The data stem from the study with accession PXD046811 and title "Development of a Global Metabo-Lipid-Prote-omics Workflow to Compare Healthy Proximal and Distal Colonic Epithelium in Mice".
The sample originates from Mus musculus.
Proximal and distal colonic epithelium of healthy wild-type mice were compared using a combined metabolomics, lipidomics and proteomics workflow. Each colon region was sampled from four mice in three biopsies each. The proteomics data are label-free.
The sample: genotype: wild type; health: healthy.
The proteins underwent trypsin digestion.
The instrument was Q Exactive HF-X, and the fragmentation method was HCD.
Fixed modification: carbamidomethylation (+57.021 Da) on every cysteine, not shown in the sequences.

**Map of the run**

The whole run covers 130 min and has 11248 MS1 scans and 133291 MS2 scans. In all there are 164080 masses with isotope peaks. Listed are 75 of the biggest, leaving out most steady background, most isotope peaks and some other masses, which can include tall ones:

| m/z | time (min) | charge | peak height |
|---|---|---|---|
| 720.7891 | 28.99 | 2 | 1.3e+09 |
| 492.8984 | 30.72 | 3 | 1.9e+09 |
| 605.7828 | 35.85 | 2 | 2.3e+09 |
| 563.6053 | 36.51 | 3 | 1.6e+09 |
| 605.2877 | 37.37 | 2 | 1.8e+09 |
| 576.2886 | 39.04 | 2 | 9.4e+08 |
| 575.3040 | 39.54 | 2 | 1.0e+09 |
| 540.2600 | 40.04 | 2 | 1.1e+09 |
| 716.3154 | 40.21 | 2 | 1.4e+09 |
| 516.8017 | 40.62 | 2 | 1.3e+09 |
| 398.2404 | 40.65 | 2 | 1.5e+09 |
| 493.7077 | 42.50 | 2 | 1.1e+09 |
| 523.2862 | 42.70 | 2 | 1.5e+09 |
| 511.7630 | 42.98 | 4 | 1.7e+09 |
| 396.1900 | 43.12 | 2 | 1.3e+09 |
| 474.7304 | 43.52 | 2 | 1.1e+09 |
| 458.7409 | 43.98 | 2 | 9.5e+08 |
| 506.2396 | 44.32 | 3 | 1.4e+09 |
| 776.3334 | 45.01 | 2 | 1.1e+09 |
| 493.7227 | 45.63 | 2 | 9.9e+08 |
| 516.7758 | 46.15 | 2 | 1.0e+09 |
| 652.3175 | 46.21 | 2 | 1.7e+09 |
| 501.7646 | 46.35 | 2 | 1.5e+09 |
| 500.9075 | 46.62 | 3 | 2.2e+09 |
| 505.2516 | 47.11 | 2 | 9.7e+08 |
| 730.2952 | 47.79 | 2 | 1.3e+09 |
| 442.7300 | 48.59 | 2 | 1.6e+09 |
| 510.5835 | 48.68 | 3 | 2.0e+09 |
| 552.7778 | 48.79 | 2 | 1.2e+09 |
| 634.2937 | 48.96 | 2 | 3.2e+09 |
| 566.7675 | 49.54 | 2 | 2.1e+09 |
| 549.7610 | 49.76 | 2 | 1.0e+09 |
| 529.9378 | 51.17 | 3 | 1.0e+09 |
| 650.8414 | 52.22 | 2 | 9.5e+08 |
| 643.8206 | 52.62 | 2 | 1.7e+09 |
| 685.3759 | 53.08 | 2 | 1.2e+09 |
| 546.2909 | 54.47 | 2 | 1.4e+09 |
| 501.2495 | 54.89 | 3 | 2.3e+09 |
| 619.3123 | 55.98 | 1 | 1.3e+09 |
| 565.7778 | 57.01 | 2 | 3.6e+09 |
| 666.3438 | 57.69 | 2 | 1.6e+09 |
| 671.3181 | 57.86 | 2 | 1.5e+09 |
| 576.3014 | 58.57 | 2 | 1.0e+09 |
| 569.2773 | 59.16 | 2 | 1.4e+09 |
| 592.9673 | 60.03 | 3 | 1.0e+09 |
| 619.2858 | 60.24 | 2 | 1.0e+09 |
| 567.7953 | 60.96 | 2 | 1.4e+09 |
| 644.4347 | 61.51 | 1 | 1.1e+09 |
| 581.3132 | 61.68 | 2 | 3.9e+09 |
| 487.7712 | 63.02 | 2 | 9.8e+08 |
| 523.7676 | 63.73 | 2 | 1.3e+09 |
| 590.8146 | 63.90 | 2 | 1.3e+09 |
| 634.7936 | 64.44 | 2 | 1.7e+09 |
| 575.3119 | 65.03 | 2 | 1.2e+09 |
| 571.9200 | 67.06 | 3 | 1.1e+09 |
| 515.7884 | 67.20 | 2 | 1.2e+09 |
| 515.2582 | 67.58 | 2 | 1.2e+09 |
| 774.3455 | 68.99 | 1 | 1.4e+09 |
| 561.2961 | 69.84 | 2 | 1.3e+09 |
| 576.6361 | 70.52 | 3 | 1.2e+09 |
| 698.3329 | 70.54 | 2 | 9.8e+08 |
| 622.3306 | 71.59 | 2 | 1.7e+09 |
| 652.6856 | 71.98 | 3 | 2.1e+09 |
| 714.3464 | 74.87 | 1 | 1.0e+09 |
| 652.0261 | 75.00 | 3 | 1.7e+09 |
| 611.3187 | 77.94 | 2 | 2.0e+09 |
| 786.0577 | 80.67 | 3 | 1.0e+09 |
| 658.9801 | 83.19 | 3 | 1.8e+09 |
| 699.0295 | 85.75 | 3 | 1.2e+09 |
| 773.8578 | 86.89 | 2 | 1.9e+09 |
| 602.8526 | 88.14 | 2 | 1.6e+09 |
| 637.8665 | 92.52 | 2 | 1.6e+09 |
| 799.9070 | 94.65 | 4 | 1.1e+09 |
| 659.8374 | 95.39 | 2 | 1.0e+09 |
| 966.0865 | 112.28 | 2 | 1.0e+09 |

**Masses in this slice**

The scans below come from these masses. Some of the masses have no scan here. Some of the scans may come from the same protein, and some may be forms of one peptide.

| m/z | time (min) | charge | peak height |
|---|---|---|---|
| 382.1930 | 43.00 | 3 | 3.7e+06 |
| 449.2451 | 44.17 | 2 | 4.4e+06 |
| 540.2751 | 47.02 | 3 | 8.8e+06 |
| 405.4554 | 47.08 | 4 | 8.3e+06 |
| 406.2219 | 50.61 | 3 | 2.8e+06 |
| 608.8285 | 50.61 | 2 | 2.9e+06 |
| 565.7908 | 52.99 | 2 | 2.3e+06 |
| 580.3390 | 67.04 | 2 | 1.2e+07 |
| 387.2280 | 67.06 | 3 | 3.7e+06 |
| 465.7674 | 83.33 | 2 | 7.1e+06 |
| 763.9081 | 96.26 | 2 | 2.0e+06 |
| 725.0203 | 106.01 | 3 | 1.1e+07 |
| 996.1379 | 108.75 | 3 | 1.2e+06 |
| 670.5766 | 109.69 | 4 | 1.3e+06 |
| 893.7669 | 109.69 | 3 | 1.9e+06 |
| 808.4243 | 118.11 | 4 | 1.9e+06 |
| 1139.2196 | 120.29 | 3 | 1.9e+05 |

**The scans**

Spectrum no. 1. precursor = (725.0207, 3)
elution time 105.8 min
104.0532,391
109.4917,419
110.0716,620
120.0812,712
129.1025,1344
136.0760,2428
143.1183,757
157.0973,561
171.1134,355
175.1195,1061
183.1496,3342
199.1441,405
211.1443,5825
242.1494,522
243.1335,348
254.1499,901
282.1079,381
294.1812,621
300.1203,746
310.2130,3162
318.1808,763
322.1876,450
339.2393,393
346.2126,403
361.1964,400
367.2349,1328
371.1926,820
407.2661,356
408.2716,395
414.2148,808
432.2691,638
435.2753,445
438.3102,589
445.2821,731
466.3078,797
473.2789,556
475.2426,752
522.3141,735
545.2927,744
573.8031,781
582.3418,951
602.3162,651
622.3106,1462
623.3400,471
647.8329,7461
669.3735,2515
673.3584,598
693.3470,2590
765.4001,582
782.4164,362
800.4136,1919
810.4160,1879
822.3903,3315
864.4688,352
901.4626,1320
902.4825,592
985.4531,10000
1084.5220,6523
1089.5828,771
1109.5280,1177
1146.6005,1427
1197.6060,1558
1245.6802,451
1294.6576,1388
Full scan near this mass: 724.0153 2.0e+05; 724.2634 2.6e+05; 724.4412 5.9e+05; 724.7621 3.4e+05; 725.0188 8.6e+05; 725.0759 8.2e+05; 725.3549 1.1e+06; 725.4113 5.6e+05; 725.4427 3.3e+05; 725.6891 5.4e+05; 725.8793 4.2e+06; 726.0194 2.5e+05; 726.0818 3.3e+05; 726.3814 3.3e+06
Fragment assignments: y1 +R (175.1195), y2 +F (322.1876), y3 +L (435.2753), y4 +F (582.3418), y5 +S (669.3735), y6 +M (800.4136), y7 +T (901.4626), b3 +YLH (414.2148), b7 (810.4160), b10 +PSD (1109.5280), a7 (782.4164), int. PSD-H2O (282.1079), int. PSD (300.1203), imm(M) (104.0532), imm(H) (110.0716), imm(F) (120.0812), imm(Y) (136.0760)
Candidate peptides:
1. YLHPEGLPSDYTMSFLFR - 99%
Source protein: Collagen alpha-1(XIV) chain (Col14a1, Q80X19)
Probable second peptide in the scan: GVPLVYEAFNWR [z=2] - b2 (157.0973), b3 (254.1499), y2 (361.1964), b4 (367.2349), y3 (475.2426), y4 (622.3106), y5 (693.3470), y6 (822.3903), y7 (985.4531), y8 (1084.5220), y9 (1197.6060), y10 (1294.6576)

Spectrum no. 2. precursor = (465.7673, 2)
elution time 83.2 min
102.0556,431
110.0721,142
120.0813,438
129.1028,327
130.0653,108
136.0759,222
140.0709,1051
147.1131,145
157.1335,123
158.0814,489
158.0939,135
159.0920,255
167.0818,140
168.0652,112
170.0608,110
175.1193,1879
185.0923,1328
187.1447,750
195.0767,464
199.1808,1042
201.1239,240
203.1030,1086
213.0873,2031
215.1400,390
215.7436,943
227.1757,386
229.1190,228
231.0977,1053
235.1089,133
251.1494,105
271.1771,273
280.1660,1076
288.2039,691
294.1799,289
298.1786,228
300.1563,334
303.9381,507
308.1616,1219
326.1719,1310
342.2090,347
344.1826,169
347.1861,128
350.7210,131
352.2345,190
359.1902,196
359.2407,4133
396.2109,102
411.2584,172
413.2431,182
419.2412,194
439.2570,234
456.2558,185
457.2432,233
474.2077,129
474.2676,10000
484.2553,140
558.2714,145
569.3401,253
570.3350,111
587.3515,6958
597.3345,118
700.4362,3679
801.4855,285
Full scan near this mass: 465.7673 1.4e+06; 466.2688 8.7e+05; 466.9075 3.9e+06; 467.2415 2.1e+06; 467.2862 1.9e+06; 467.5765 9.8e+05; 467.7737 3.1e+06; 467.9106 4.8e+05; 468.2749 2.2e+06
Fragment assignments: y1 +R (175.1193), y2 +I (288.2039), y3 +A (359.2407), y4 +D (474.2676), y5 +L (587.3515), y5++ (294.1799), y6 +L (700.4362), y6++ (350.7210), y7 +T (801.4855), b2 +ET (231.0977), b3 +L (344.1826), y1-NH3 (158.0939), y2-NH3 (271.1771), y4-H2O (456.2558), y4-NH3 (457.2432), y5-H2O (569.3401), b2-H2O (213.0873), b3-H2O (326.1719), b4-H2O (439.2570), a1 (102.0556), a2 (203.1030), int. TL-CO (187.1447), int. LL-CO (199.1808), int. LD-CO (201.1239), int. TL (215.1400), int. LL (227.1757), int. LD (229.1190), int. LDA (300.1563), int. LLDA (413.2431)
Candidate peptides:
1. ETLLDAIR - 99%
Source protein: Collagen alpha-1(XIV) chain (Col14a1, Q80X19)

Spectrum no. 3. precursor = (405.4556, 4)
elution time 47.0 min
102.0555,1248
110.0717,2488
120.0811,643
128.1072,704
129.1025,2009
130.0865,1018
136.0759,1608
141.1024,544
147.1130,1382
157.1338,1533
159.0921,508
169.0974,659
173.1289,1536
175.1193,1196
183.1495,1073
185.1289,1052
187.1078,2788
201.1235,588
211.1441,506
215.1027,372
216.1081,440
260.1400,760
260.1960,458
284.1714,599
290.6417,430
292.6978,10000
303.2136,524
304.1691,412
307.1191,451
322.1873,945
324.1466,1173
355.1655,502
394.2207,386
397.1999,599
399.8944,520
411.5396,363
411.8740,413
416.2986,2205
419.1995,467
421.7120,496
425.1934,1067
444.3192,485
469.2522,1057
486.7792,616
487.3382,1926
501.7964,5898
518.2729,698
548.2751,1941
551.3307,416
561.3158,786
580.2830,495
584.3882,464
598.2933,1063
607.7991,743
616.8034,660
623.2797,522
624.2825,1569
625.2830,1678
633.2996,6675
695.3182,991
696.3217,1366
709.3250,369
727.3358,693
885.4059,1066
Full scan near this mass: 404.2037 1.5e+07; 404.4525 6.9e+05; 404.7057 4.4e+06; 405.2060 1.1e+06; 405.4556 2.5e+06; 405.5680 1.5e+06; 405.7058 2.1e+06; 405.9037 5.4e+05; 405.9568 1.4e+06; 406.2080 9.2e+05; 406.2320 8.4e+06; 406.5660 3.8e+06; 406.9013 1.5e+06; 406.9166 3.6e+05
Fragment assignments: y1 +K (147.1130), y2 +H (284.1714), y4 +GQ (469.2522), y5 +E (598.2933), y6 +E (727.3358), y8 +SA (885.4059), y10++ +PL (548.2751), y11++ +H (616.8034), y11+++ (411.5396), b2 +VT (201.1235), y1-H2O (129.1025), y1-NH3 (130.0865), y3-H2O (394.2207), y5-H2O (580.2830), y6-H2O (709.3250), y6-H2O++ (355.1655), y11-H2O++ (607.7991), a2 (173.1289), int. TWH (425.1934), imm(E) (102.0555), imm(H) (110.0717), imm(W) (159.0921), y11+++ isotope (411.8740)
Candidate peptides:
1. VTWHPLSAEEGQHK - 99%
Source protein: Collagen alpha-1(XIV) chain (Col14a1, Q80X19)

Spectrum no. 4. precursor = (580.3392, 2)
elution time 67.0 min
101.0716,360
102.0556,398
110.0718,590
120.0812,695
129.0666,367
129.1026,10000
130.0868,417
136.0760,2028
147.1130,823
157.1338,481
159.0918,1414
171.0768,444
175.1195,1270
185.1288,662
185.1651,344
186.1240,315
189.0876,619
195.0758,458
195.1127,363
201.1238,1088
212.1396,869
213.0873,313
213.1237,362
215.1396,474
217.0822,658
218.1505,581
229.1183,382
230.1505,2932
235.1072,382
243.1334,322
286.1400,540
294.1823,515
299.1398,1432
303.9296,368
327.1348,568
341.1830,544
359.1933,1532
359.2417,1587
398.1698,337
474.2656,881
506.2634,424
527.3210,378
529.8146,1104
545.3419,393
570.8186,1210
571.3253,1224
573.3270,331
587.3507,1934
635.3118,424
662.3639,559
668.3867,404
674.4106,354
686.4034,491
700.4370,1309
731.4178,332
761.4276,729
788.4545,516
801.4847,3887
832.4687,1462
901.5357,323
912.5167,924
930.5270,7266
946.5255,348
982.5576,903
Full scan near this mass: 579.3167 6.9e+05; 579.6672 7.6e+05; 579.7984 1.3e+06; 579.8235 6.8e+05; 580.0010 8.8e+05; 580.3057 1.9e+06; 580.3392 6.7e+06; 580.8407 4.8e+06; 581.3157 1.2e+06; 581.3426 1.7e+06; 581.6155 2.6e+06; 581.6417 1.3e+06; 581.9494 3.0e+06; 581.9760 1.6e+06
Relative to scan 2, this peptide measures about 229.14 Da heavier. Recurring here: scan 2's y1, y3, y4, y5, y5++, y6 and y7. Shifted by that mass: that scan's b3 to 573.3270 (b5 here).
Fragment assignments: y1 +R (175.1195), y3 +AI (359.2417), y4 +D (474.2656), y5 +L (587.3507), y5++ (294.1823), y6 +L (700.4370), y7 +T (801.4847), y8 +E (930.5270), y9++ +K (529.8146), b2 +TK (230.1505), b3 +E (359.1933), b5 +TL (573.3270), b6 +L (686.4034), y8-H2O (912.5167), b2-H2O (212.1396), b2-NH3 (213.1237), b3-H2O (341.1830), int. AI-CO (157.1338), int. AI (185.1288), int. LD-CO (201.1238), int. TL (215.1396), int. LD (229.1183), imm(E) (102.0556)
Candidate peptides:
1. TKETLLDAIR - 99%
Source protein: Collagen alpha-1(XIV) chain (Col14a1, Q80X19)
Probable second peptide in the scan: YYAVNYPLR [z=2] - b2 (327.1348), b3 (398.1698), y5 (662.3639), y6 (761.4276), y7 (832.4687)

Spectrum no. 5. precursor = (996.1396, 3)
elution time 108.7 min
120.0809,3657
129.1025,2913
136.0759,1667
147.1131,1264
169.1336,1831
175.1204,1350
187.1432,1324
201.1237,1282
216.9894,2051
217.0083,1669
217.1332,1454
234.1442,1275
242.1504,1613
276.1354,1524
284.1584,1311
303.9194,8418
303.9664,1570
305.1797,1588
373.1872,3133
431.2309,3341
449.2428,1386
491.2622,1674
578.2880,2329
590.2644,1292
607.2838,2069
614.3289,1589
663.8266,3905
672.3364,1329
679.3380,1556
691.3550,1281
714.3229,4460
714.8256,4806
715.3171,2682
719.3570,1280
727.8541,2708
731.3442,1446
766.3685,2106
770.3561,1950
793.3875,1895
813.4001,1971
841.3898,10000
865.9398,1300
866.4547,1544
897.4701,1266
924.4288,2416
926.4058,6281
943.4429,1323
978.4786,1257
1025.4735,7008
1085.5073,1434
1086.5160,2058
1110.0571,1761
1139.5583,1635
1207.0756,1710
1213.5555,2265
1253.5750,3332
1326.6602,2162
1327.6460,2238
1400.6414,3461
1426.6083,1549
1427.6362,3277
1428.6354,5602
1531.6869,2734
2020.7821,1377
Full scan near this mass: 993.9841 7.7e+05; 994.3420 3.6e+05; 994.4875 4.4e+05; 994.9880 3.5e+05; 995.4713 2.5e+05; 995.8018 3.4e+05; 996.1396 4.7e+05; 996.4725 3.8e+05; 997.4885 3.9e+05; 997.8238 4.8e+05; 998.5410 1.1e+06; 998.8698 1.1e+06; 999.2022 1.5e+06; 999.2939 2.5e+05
Fragment assignments: y1 +K (147.1131), y2 +S (234.1442), y3 +A (305.1797), y4 +W (491.2622), y5 +S (578.2880), y6 +T (679.3380), y7 +S (766.3685), y8 +C (926.4058), y9 +V (1025.4735), y11 +DI (1253.5750), y12 +F (1400.6414), y13 +M (1531.6869), b8 (770.3561), b9 +A (841.3898), b11 +PF (1085.5073), b12 +Q (1213.5555), b12++ (607.2838), b13 +L (1326.6602), b13++ (663.8266), b14++ +Q (727.8541), b15++ +M (793.3875), b17++ +FD (924.4288), y1-H2O (129.1025), b6-H2O++ (276.1354), b14-NH3++ (719.3570), int. QL (242.1504), int. PFQ (373.1872), int. PFQLQ (614.3289), imm(F) (120.0809), b11 isotope (1086.5160)
Candidate peptides:
1. SRGPNGNSAPFQLQMFDIVCSTSWASK selected as M+1 - 99%
Source protein: Collagen alpha-1(XIV) chain (Col14a1, Q80X19)

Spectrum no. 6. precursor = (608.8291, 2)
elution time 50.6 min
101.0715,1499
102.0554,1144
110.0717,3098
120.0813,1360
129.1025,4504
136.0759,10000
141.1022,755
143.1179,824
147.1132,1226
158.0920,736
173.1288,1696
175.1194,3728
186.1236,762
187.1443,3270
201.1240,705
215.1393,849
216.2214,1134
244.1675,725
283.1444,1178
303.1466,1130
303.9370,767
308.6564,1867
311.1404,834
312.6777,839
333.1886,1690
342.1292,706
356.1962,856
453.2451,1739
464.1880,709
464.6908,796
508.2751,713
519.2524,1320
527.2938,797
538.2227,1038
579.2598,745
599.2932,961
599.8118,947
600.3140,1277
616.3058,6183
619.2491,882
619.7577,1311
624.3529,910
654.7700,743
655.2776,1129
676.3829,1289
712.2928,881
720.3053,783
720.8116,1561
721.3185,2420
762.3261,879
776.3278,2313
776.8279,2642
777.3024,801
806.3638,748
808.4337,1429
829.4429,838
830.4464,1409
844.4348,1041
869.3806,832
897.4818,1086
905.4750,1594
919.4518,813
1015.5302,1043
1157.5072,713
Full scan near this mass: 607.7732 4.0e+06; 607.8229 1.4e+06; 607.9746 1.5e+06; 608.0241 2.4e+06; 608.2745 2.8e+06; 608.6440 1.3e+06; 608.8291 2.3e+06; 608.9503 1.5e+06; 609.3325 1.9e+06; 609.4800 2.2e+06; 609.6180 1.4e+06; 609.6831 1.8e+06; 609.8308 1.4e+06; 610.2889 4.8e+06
Fragment assignments: y1 +R (175.1194), y7 (897.4818), y8++ +R (527.2938), b6 (844.4348), y1-NH3 (158.0920), y3-NH3 (356.1962), y4-NH3 (519.2524), b2-NH3 (303.1466), p-H2O++ (599.8118), p-NH3++ (600.3140), imm(Y) (136.0759)
Candidate peptides:
1. YRVVYYPTR - 99%
Source protein: Collagen alpha-1(XIV) chain (Col14a1, Q80X19)

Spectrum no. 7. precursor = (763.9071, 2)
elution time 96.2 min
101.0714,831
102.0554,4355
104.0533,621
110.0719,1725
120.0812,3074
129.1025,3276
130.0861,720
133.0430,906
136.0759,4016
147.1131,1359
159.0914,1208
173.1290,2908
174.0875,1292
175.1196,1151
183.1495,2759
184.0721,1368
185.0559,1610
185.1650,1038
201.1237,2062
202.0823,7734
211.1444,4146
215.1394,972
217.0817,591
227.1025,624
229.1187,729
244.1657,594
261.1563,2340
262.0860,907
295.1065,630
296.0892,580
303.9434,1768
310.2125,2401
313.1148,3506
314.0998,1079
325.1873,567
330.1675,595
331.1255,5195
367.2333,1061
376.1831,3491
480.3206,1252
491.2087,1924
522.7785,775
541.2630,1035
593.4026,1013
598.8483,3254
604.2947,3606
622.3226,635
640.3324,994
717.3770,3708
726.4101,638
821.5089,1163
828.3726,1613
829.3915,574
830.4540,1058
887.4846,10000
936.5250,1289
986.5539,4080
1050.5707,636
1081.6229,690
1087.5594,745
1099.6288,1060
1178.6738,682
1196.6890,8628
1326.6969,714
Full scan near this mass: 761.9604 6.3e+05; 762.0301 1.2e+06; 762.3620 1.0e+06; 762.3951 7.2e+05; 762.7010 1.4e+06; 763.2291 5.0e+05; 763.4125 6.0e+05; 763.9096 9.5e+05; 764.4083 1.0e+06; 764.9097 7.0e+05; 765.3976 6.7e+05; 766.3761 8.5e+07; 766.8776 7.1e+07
Fragment assignments: y1 +K (147.1131), y3 +GG (261.1563), y4 +N[+0.9840] (376.1831), y5 +D (491.2087), y6 +L (604.2947), y7 +I (717.3770), y9 +GI (887.4846), y10 +V (986.5539), y11 +L (1099.6288), y12 +P (1196.6890), y12++ (598.8483), b2 +NS (202.0823), b3 +E (331.1255), b5 +PL (541.2630), b6 +V (640.3324), y1-H2O (129.1025), y1-NH3 (130.0861), y11-H2O (1081.6229), y12-H2O (1178.6738), b2-H2O (184.0721), b2-NH3 (185.0559), b3-H2O (313.1148), b3-NH3 (314.0998), b6-H2O (622.3226), a2 (174.0875), int. PL-CO (183.1495), int. LD-CO (201.1237), int. PL (211.1444), int. SE (217.0817), int. EP (227.1025), int. LD (229.1187), int. PLV (310.2125), int. PLVG (367.2333), int. PLVGI (480.3206), int. PLVGII (593.4026), imm(E) (102.0554)
Candidate peptides:
1. NSEPLVGIILDN[+0.9840]GGK - 99%
Source protein: Collagen alpha-1(XIV) chain (Col14a1, Q80X19)

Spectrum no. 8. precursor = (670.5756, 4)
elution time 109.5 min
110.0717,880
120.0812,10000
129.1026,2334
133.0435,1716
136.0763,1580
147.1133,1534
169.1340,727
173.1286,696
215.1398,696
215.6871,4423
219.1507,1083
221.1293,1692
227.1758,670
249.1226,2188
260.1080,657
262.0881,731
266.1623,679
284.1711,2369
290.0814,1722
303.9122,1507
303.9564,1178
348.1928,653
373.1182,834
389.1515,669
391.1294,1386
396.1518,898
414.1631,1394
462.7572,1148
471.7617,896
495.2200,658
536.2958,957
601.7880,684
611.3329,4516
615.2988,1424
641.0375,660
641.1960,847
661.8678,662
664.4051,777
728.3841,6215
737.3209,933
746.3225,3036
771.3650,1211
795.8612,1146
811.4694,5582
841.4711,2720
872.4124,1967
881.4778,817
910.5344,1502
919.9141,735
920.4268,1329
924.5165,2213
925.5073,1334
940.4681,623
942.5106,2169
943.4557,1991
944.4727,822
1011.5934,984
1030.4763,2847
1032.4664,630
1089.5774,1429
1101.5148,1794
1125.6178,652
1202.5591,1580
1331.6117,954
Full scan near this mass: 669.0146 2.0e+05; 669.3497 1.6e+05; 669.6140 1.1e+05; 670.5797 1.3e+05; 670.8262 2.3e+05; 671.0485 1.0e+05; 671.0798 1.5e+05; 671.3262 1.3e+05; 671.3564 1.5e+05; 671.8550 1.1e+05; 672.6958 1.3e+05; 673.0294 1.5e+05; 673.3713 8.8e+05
Fragment assignments: y1 +K (147.1133), y2 +H (284.1711), y5 +PMV (611.3329), y6 +C (771.3650), y7 +T (872.4124), y8 +A (943.4557), y9 +S (1030.4763), y10 +A (1101.5148), y11 +T (1202.5591), y11++ (601.7880), y12 +E (1331.6117), y13++ +C (746.3225), y14++ +V (795.8612), y16++ +TF (919.9141), b5 (615.2988), b6 +L (728.3841), b7 +I (841.4711), b8 +T (942.5106), b8++ (471.7617), b9 +F (1089.5774), y1-H2O (129.1026), y2-H2O (266.1623), y13-H2O++ (737.3209), b8-H2O (924.5165), b8-H2O++ (462.7572), b9-H2O++ (536.2958), int. IT (215.1398), int. TF-CO (221.1293), int. LI (227.1758), int. TF (249.1226), int. VC (260.1080), int. TC (262.0881), int. CE (290.0814), int. TFV (348.1928), int. CET-H2O (373.1182), int. VCE (389.1515), int. CET (391.1294), imm(H) (110.0717), imm(F) (120.0812), imm(C(cam)) (133.0435)
Candidate peptides:
1. KIEDELITFVCETASATCPMVHK - 99%
Source protein: Collagen alpha-1(XIV) chain (Col14a1, Q80X19)

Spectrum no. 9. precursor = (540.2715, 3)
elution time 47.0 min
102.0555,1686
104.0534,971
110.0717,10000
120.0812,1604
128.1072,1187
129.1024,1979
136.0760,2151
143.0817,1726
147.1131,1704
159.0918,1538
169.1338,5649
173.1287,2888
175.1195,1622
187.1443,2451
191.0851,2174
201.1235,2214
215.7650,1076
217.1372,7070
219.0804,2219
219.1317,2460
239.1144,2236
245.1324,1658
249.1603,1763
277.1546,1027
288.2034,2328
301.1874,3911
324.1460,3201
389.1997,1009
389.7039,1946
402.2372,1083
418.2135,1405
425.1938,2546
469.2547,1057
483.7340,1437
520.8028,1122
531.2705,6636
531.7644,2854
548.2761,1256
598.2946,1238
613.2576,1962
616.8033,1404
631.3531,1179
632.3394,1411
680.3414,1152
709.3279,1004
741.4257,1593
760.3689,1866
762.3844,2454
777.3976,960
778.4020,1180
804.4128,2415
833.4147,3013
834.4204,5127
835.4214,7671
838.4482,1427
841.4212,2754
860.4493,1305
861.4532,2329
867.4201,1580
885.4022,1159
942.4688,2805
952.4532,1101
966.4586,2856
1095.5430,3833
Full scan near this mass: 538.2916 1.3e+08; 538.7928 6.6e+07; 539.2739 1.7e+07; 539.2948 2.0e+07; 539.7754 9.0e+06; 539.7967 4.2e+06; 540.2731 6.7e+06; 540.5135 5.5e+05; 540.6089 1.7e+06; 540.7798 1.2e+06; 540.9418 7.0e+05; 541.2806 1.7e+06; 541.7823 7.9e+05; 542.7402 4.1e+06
Same neutral mass as scan 3, in a different charge state and at about the same time. Recurring here: that scan's b2, y1, y4, y5, y8, y10++ and y11++.
Fragment assignments: y1 +K (147.1131), y4 +GQH (469.2547), y5 +E (598.2946), y8 +SAE (885.4022), y10 +PL (1095.5430), y10++ (548.2761), y11++ +H (616.8033), y13++ +TW (760.3689), b2 +VT (201.1235), y1-H2O (129.1024), y6-H2O (709.3279), a2 (173.1287), int. TWH (425.1938), imm(E) (102.0555), imm(H) (110.0717), imm(W) (159.0918)
Candidate peptides:
1. VTWHPLSAEEGQHK - 99%
Source protein: Collagen alpha-1(XIV) chain (Col14a1, Q80X19)

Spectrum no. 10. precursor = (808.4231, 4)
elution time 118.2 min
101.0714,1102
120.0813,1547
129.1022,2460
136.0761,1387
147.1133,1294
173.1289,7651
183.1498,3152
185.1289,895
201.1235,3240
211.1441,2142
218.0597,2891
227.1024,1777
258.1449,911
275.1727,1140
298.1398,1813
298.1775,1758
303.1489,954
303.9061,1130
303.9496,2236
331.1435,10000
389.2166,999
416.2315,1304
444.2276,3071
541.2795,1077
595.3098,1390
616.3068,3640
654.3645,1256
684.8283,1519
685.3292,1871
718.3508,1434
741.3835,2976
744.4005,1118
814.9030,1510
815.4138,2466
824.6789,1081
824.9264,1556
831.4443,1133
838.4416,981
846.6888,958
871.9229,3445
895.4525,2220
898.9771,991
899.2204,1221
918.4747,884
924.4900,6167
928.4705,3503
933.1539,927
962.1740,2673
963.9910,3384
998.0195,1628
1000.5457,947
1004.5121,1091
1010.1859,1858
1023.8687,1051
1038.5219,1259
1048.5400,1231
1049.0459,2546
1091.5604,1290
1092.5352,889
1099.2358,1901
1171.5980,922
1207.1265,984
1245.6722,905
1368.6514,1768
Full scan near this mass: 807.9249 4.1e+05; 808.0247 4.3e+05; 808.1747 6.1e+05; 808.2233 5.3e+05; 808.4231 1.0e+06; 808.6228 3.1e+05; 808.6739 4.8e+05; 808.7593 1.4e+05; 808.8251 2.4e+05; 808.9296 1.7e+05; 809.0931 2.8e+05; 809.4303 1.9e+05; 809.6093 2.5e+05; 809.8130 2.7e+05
Fragment assignments: y6 (616.3068), y7 +K (744.4005), y10 +NSF (1092.5352), y12 +FE (1368.6514), y12++ (684.8283), y13++ +I (741.3835), y14++ +F (814.9030), y15++ +N (871.9229), y16++ +L (928.4705), y17++ +A (963.9910), y19++ +GL (1049.0459), y28+++ (1010.1859), b2 +SL (201.1235), b3 +P (298.1775), b9 (918.4747), b12++ +LTG (595.3098), b12-H2O (1171.5980), a2 (173.1289), int. PEA (298.1398), int. PYK (389.2166), imm(F) (120.0813), imm(Y) (136.0761), y12++ isotope (685.3292)
Candidate peptides:
1. SLPYKGGNTLTGLALNFIFENSFKPEAGSR selected as M+2 - 90%
Source protein: Collagen alpha-1(XIV) chain (Col14a1, Q80X19)

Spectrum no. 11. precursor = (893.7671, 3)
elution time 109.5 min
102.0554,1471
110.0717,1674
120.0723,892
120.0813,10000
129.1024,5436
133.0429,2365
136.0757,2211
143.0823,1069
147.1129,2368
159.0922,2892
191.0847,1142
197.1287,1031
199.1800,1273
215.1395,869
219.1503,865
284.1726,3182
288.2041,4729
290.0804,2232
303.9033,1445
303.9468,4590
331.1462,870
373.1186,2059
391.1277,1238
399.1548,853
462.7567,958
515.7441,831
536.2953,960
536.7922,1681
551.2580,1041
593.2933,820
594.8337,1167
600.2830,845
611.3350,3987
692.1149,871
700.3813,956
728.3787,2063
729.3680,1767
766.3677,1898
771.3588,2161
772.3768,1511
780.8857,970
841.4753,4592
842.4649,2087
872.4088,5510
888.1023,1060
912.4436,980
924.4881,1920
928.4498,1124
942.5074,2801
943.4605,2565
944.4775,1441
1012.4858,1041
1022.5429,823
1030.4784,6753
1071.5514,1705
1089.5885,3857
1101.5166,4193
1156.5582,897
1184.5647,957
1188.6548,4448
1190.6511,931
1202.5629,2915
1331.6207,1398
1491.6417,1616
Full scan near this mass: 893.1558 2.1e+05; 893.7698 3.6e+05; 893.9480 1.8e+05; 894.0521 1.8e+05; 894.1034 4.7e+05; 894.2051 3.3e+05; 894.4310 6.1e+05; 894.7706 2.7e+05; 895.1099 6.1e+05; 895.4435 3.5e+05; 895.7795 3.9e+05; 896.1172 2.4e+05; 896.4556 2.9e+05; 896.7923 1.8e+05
Same neutral mass as scan 8, in a different charge state and at about the same time. Recurring here: scan 8's y5, y6, y7, y8, y9, y10, y11 and y12.
Fragment assignments: y1 +K (147.1129), y2 +H (284.1726), y5 +PMV (611.3350), y6 +C (771.3588), y7 +T (872.4088), y8 +A (943.4605), y9 +S (1030.4784), y9++ (515.7441), y10 +A (1101.5166), y10++ (551.2580), y11 +T (1202.5629), y12 +E (1331.6207), y13 +C (1491.6417), b6 (728.3787), b7 +I (841.4753), b8 +T (942.5074), b9 +F (1089.5885), b10 +V (1188.6548), b10++ (594.8337), y1-H2O (129.1024), y9-H2O (1012.4858), y11-H2O (1184.5647), b8-H2O (924.4881), b8-H2O++ (462.7567), b9-H2O (1071.5514), b9-H2O++ (536.2953), b9-NH3++ (536.7922), b13-H2O++ (780.8857), p-NH3+++ (888.1023), int. IT-H2O (197.1287), int. IT (215.1395), int. CE (290.0804), int. CET-H2O (373.1186), int. CET (391.1277), imm(E) (102.0554), imm(H) (110.0717), imm(F) (120.0813), imm(C(cam)) (133.0429)
Candidate peptides:
1. KIEDELITFVCETASATCPMVHK - 99%
Source protein: Collagen alpha-1(XIV) chain (Col14a1, Q80X19)

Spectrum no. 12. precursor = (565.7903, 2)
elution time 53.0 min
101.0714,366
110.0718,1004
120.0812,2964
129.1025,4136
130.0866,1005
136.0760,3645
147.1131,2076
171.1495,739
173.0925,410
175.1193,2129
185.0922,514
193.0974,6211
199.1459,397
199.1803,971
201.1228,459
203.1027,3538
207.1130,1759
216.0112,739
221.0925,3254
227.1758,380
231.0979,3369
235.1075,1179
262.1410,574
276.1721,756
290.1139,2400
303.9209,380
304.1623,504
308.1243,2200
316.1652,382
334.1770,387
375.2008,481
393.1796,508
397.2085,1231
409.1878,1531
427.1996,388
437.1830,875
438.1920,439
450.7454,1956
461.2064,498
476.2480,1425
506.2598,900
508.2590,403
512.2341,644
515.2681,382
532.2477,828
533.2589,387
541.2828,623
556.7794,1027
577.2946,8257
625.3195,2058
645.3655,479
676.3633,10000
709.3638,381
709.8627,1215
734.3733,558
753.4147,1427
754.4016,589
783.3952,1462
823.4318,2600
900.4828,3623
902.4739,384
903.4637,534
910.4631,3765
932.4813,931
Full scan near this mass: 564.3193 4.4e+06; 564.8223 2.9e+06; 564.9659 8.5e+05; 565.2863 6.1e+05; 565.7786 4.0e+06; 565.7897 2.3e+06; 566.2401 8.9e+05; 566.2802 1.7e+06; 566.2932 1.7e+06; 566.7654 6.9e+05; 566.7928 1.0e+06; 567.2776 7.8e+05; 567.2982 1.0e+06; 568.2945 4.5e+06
Fragment assignments: y1 +K (147.1131), y3 +SY (397.2085), y4 +D (512.2341), y5 +L (625.3195), y6 +K (753.4147), y7 +F (900.4828), y7++ (450.7454), y8++ +E (515.2681), b2 +TE (231.0979), b4 +FK (506.2598), b6 +LD (734.3733), y1-H2O (129.1025), y1-NH3 (130.0866), a2 (203.1027), p-H2O++ (556.7794), imm(F) (120.0812), imm(Y) (136.0760)
Candidate peptides:
1. TEFKLDSYK - 99%
Source protein: Collagen alpha-1(XIV) chain (Col14a1, Q80X19)
Probable second peptide in the scan: GYSFVTTAER [z=2] - y1 (175.1193), b2 (221.0925), y2 (304.1623), b3 (308.1243), y3 (375.2008), y4 (476.2480), y5 (577.2946), y6 (676.3633), y7 (823.4318), y8 (910.4631)

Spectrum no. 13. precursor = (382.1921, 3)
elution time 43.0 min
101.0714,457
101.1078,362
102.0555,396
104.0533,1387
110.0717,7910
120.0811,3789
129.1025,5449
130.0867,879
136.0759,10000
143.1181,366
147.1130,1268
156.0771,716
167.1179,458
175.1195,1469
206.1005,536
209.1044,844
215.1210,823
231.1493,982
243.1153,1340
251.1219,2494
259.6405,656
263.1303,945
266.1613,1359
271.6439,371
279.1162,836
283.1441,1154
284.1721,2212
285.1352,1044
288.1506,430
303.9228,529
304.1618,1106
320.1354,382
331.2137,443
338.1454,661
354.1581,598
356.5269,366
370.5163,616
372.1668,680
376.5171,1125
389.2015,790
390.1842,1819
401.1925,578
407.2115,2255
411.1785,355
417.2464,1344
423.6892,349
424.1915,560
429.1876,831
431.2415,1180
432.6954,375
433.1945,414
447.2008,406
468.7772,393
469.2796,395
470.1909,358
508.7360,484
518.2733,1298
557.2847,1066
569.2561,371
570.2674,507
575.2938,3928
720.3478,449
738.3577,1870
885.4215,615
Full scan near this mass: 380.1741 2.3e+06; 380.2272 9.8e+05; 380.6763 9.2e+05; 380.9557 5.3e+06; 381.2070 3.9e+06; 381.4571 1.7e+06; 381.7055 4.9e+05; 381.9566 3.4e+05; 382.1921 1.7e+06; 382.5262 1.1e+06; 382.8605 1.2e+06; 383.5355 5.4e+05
Fragment assignments: y1 +K (147.1130), y2 +H (284.1721), y3 +F (431.2415), y4 +S (518.2733), y4++ (259.6405), y5 +G (575.2938), y5++ (288.1506), y6 +Y (738.3577), y7 +F (885.4215), y8++ +M (508.7360), b3 +KMF (407.2115), y1-H2O (129.1025), y1-NH3 (130.0867), y2-H2O (266.1613), y5-H2O (557.2847), y6-H2O (720.3478), b2-NH3 (243.1153), b3-H2O (389.2015), b3-NH3 (390.1842), a1 (101.1078), p-NH3+++ (376.5171), int. MF-CO (251.1219), int. MF (279.1162), int. FH (285.1352), int. SFH-H2O (354.1581), int. SFH (372.1668), int. GSFH (429.1876), imm(M) (104.0533), imm(H) (110.0717), imm(F) (120.0811), imm(Y) (136.0759)
Candidate peptides:
1. KMFYGSFHK - 99%
Source protein: Collagen alpha-1(XIV) chain (Col14a1, Q80X19)

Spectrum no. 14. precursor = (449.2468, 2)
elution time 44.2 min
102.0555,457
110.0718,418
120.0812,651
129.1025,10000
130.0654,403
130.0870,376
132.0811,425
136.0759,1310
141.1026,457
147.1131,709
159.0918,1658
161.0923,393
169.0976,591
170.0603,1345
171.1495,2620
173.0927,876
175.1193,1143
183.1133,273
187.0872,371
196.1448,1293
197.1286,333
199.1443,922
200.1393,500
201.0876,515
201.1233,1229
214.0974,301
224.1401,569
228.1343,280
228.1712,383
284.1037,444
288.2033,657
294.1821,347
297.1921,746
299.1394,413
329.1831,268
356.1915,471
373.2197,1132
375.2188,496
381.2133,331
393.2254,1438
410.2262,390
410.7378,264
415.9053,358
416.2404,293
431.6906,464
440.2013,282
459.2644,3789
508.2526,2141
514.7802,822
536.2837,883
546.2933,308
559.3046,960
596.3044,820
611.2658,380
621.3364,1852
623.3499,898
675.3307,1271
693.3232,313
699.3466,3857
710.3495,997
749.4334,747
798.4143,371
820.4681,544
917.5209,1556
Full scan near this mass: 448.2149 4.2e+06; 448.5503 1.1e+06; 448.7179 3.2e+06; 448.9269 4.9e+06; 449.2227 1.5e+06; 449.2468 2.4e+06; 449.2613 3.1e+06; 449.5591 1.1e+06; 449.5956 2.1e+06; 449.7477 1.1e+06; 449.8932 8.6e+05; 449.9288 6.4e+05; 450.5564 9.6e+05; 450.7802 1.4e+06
Fragment assignments: y1 +R (175.1193), y3 +PT (373.2197), y4 +Y (536.2837), y5 +Y (699.3466), y6 +V (798.4143), b2 +VV (199.1443), y3-NH3 (356.1915), a2 (171.1495), imm(Y) (136.0759)
Candidate peptides:
1. VVYYPTR - 99%
Source protein: Collagen alpha-1(XIV) chain (Col14a1, Q80X19)

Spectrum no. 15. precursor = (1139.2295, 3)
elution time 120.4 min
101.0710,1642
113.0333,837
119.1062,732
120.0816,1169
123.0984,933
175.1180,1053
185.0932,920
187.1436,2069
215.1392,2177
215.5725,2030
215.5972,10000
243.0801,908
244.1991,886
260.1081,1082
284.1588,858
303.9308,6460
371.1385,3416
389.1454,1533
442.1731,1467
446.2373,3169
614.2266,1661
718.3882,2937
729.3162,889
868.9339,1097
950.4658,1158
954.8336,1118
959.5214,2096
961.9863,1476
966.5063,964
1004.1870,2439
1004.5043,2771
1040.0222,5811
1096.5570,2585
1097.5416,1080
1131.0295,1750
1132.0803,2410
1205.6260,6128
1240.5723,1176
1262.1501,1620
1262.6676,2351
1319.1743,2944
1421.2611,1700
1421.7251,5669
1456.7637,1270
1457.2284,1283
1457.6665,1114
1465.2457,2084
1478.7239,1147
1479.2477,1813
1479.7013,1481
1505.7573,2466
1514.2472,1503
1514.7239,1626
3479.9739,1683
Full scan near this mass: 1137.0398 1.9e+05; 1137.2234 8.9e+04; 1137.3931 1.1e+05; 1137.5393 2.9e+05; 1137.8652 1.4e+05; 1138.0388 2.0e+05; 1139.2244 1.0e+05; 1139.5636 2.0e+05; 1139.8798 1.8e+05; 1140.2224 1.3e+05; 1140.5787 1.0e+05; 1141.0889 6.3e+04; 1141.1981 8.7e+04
Fragment assignments: y1 +R (175.1180), y4 +PSS (446.2373), y7 +GSK (718.3882), y9 +QI (959.5214), y16++ (868.9339), y18++ +AD (961.9863), y20++ +GV (1040.0222), y21++ +I (1096.5570), y22++ +A (1132.0803), y23++ +F (1205.6260), y24++ +I (1262.1501), y25++ +N (1319.1743), y28++ +DGF (1478.7239), y29++ +A (1514.2472), b3 +EMQ (389.1454), y29-NH3++ (1505.7573), b2-H2O (243.0801), b3-H2O (371.1385), b4-H2O (442.1731), b6-H2O (614.2266), imm(Q) (101.0710), imm(F) (120.0816)
Candidate peptides:
1. EMQADGFNIFAIGVADADYSELVQIGSKPSSR - 90%
Source protein: Collagen alpha-1(XIV) chain (Col14a1, Q80X19)

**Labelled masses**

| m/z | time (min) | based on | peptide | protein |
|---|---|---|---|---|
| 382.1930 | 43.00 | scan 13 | KMFYGSFHK | Col14a1 |
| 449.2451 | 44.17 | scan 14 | VVYYPTR | Col14a1 |
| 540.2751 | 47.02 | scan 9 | VTWHPLSAEEGQHK | Col14a1 |
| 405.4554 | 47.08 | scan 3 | VTWHPLSAEEGQHK | Col14a1 |
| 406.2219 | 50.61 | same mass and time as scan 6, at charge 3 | YRVVYYPTR | Col14a1 |
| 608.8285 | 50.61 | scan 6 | YRVVYYPTR | Col14a1 |
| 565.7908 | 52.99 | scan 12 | TEFKLDSYK | Col14a1 |
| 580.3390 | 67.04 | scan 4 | TKETLLDAIR | Col14a1 |
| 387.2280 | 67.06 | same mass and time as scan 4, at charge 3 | TKETLLDAIR | Col14a1 |
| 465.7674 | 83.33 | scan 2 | ETLLDAIR | Col14a1 |
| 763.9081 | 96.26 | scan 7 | NSEPLVGIILDN[+0.9840]GGK | Col14a1 |
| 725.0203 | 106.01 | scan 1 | YLHPEGLPSDYTMSFLFR | Col14a1 |
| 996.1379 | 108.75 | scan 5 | SRGPNGNSAPFQLQMFDIVCSTSWASK selected as M+1 | Col14a1 |
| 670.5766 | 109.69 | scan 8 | KIEDELITFVCETASATCPMVHK | Col14a1 |
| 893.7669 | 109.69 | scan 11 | KIEDELITFVCETASATCPMVHK | Col14a1 |
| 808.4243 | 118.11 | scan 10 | SLPYKGGNTLTGLALNFIFENSFKPEAGSR selected as M+2 | Col14a1 |
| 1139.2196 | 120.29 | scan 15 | EMQADGFNIFAIGVADADYSELVQIGSKPSSR | Col14a1 |

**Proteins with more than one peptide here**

- Scans 1, 2, 3, 4, 5, 6, 7, 8, 9, 10, 11, 12, 13, 14 and 15: 13 peptides of Collagen alpha-1(XIV) chain (Col14a1, Q80X19). These scans cover residues 228-257, 384-392, 643-656, 1084-1102, 1157-1188, 1201-1223, 1277-1294, 1313-1327, 1352-1360 and 1404-1430 of its 1797 residues.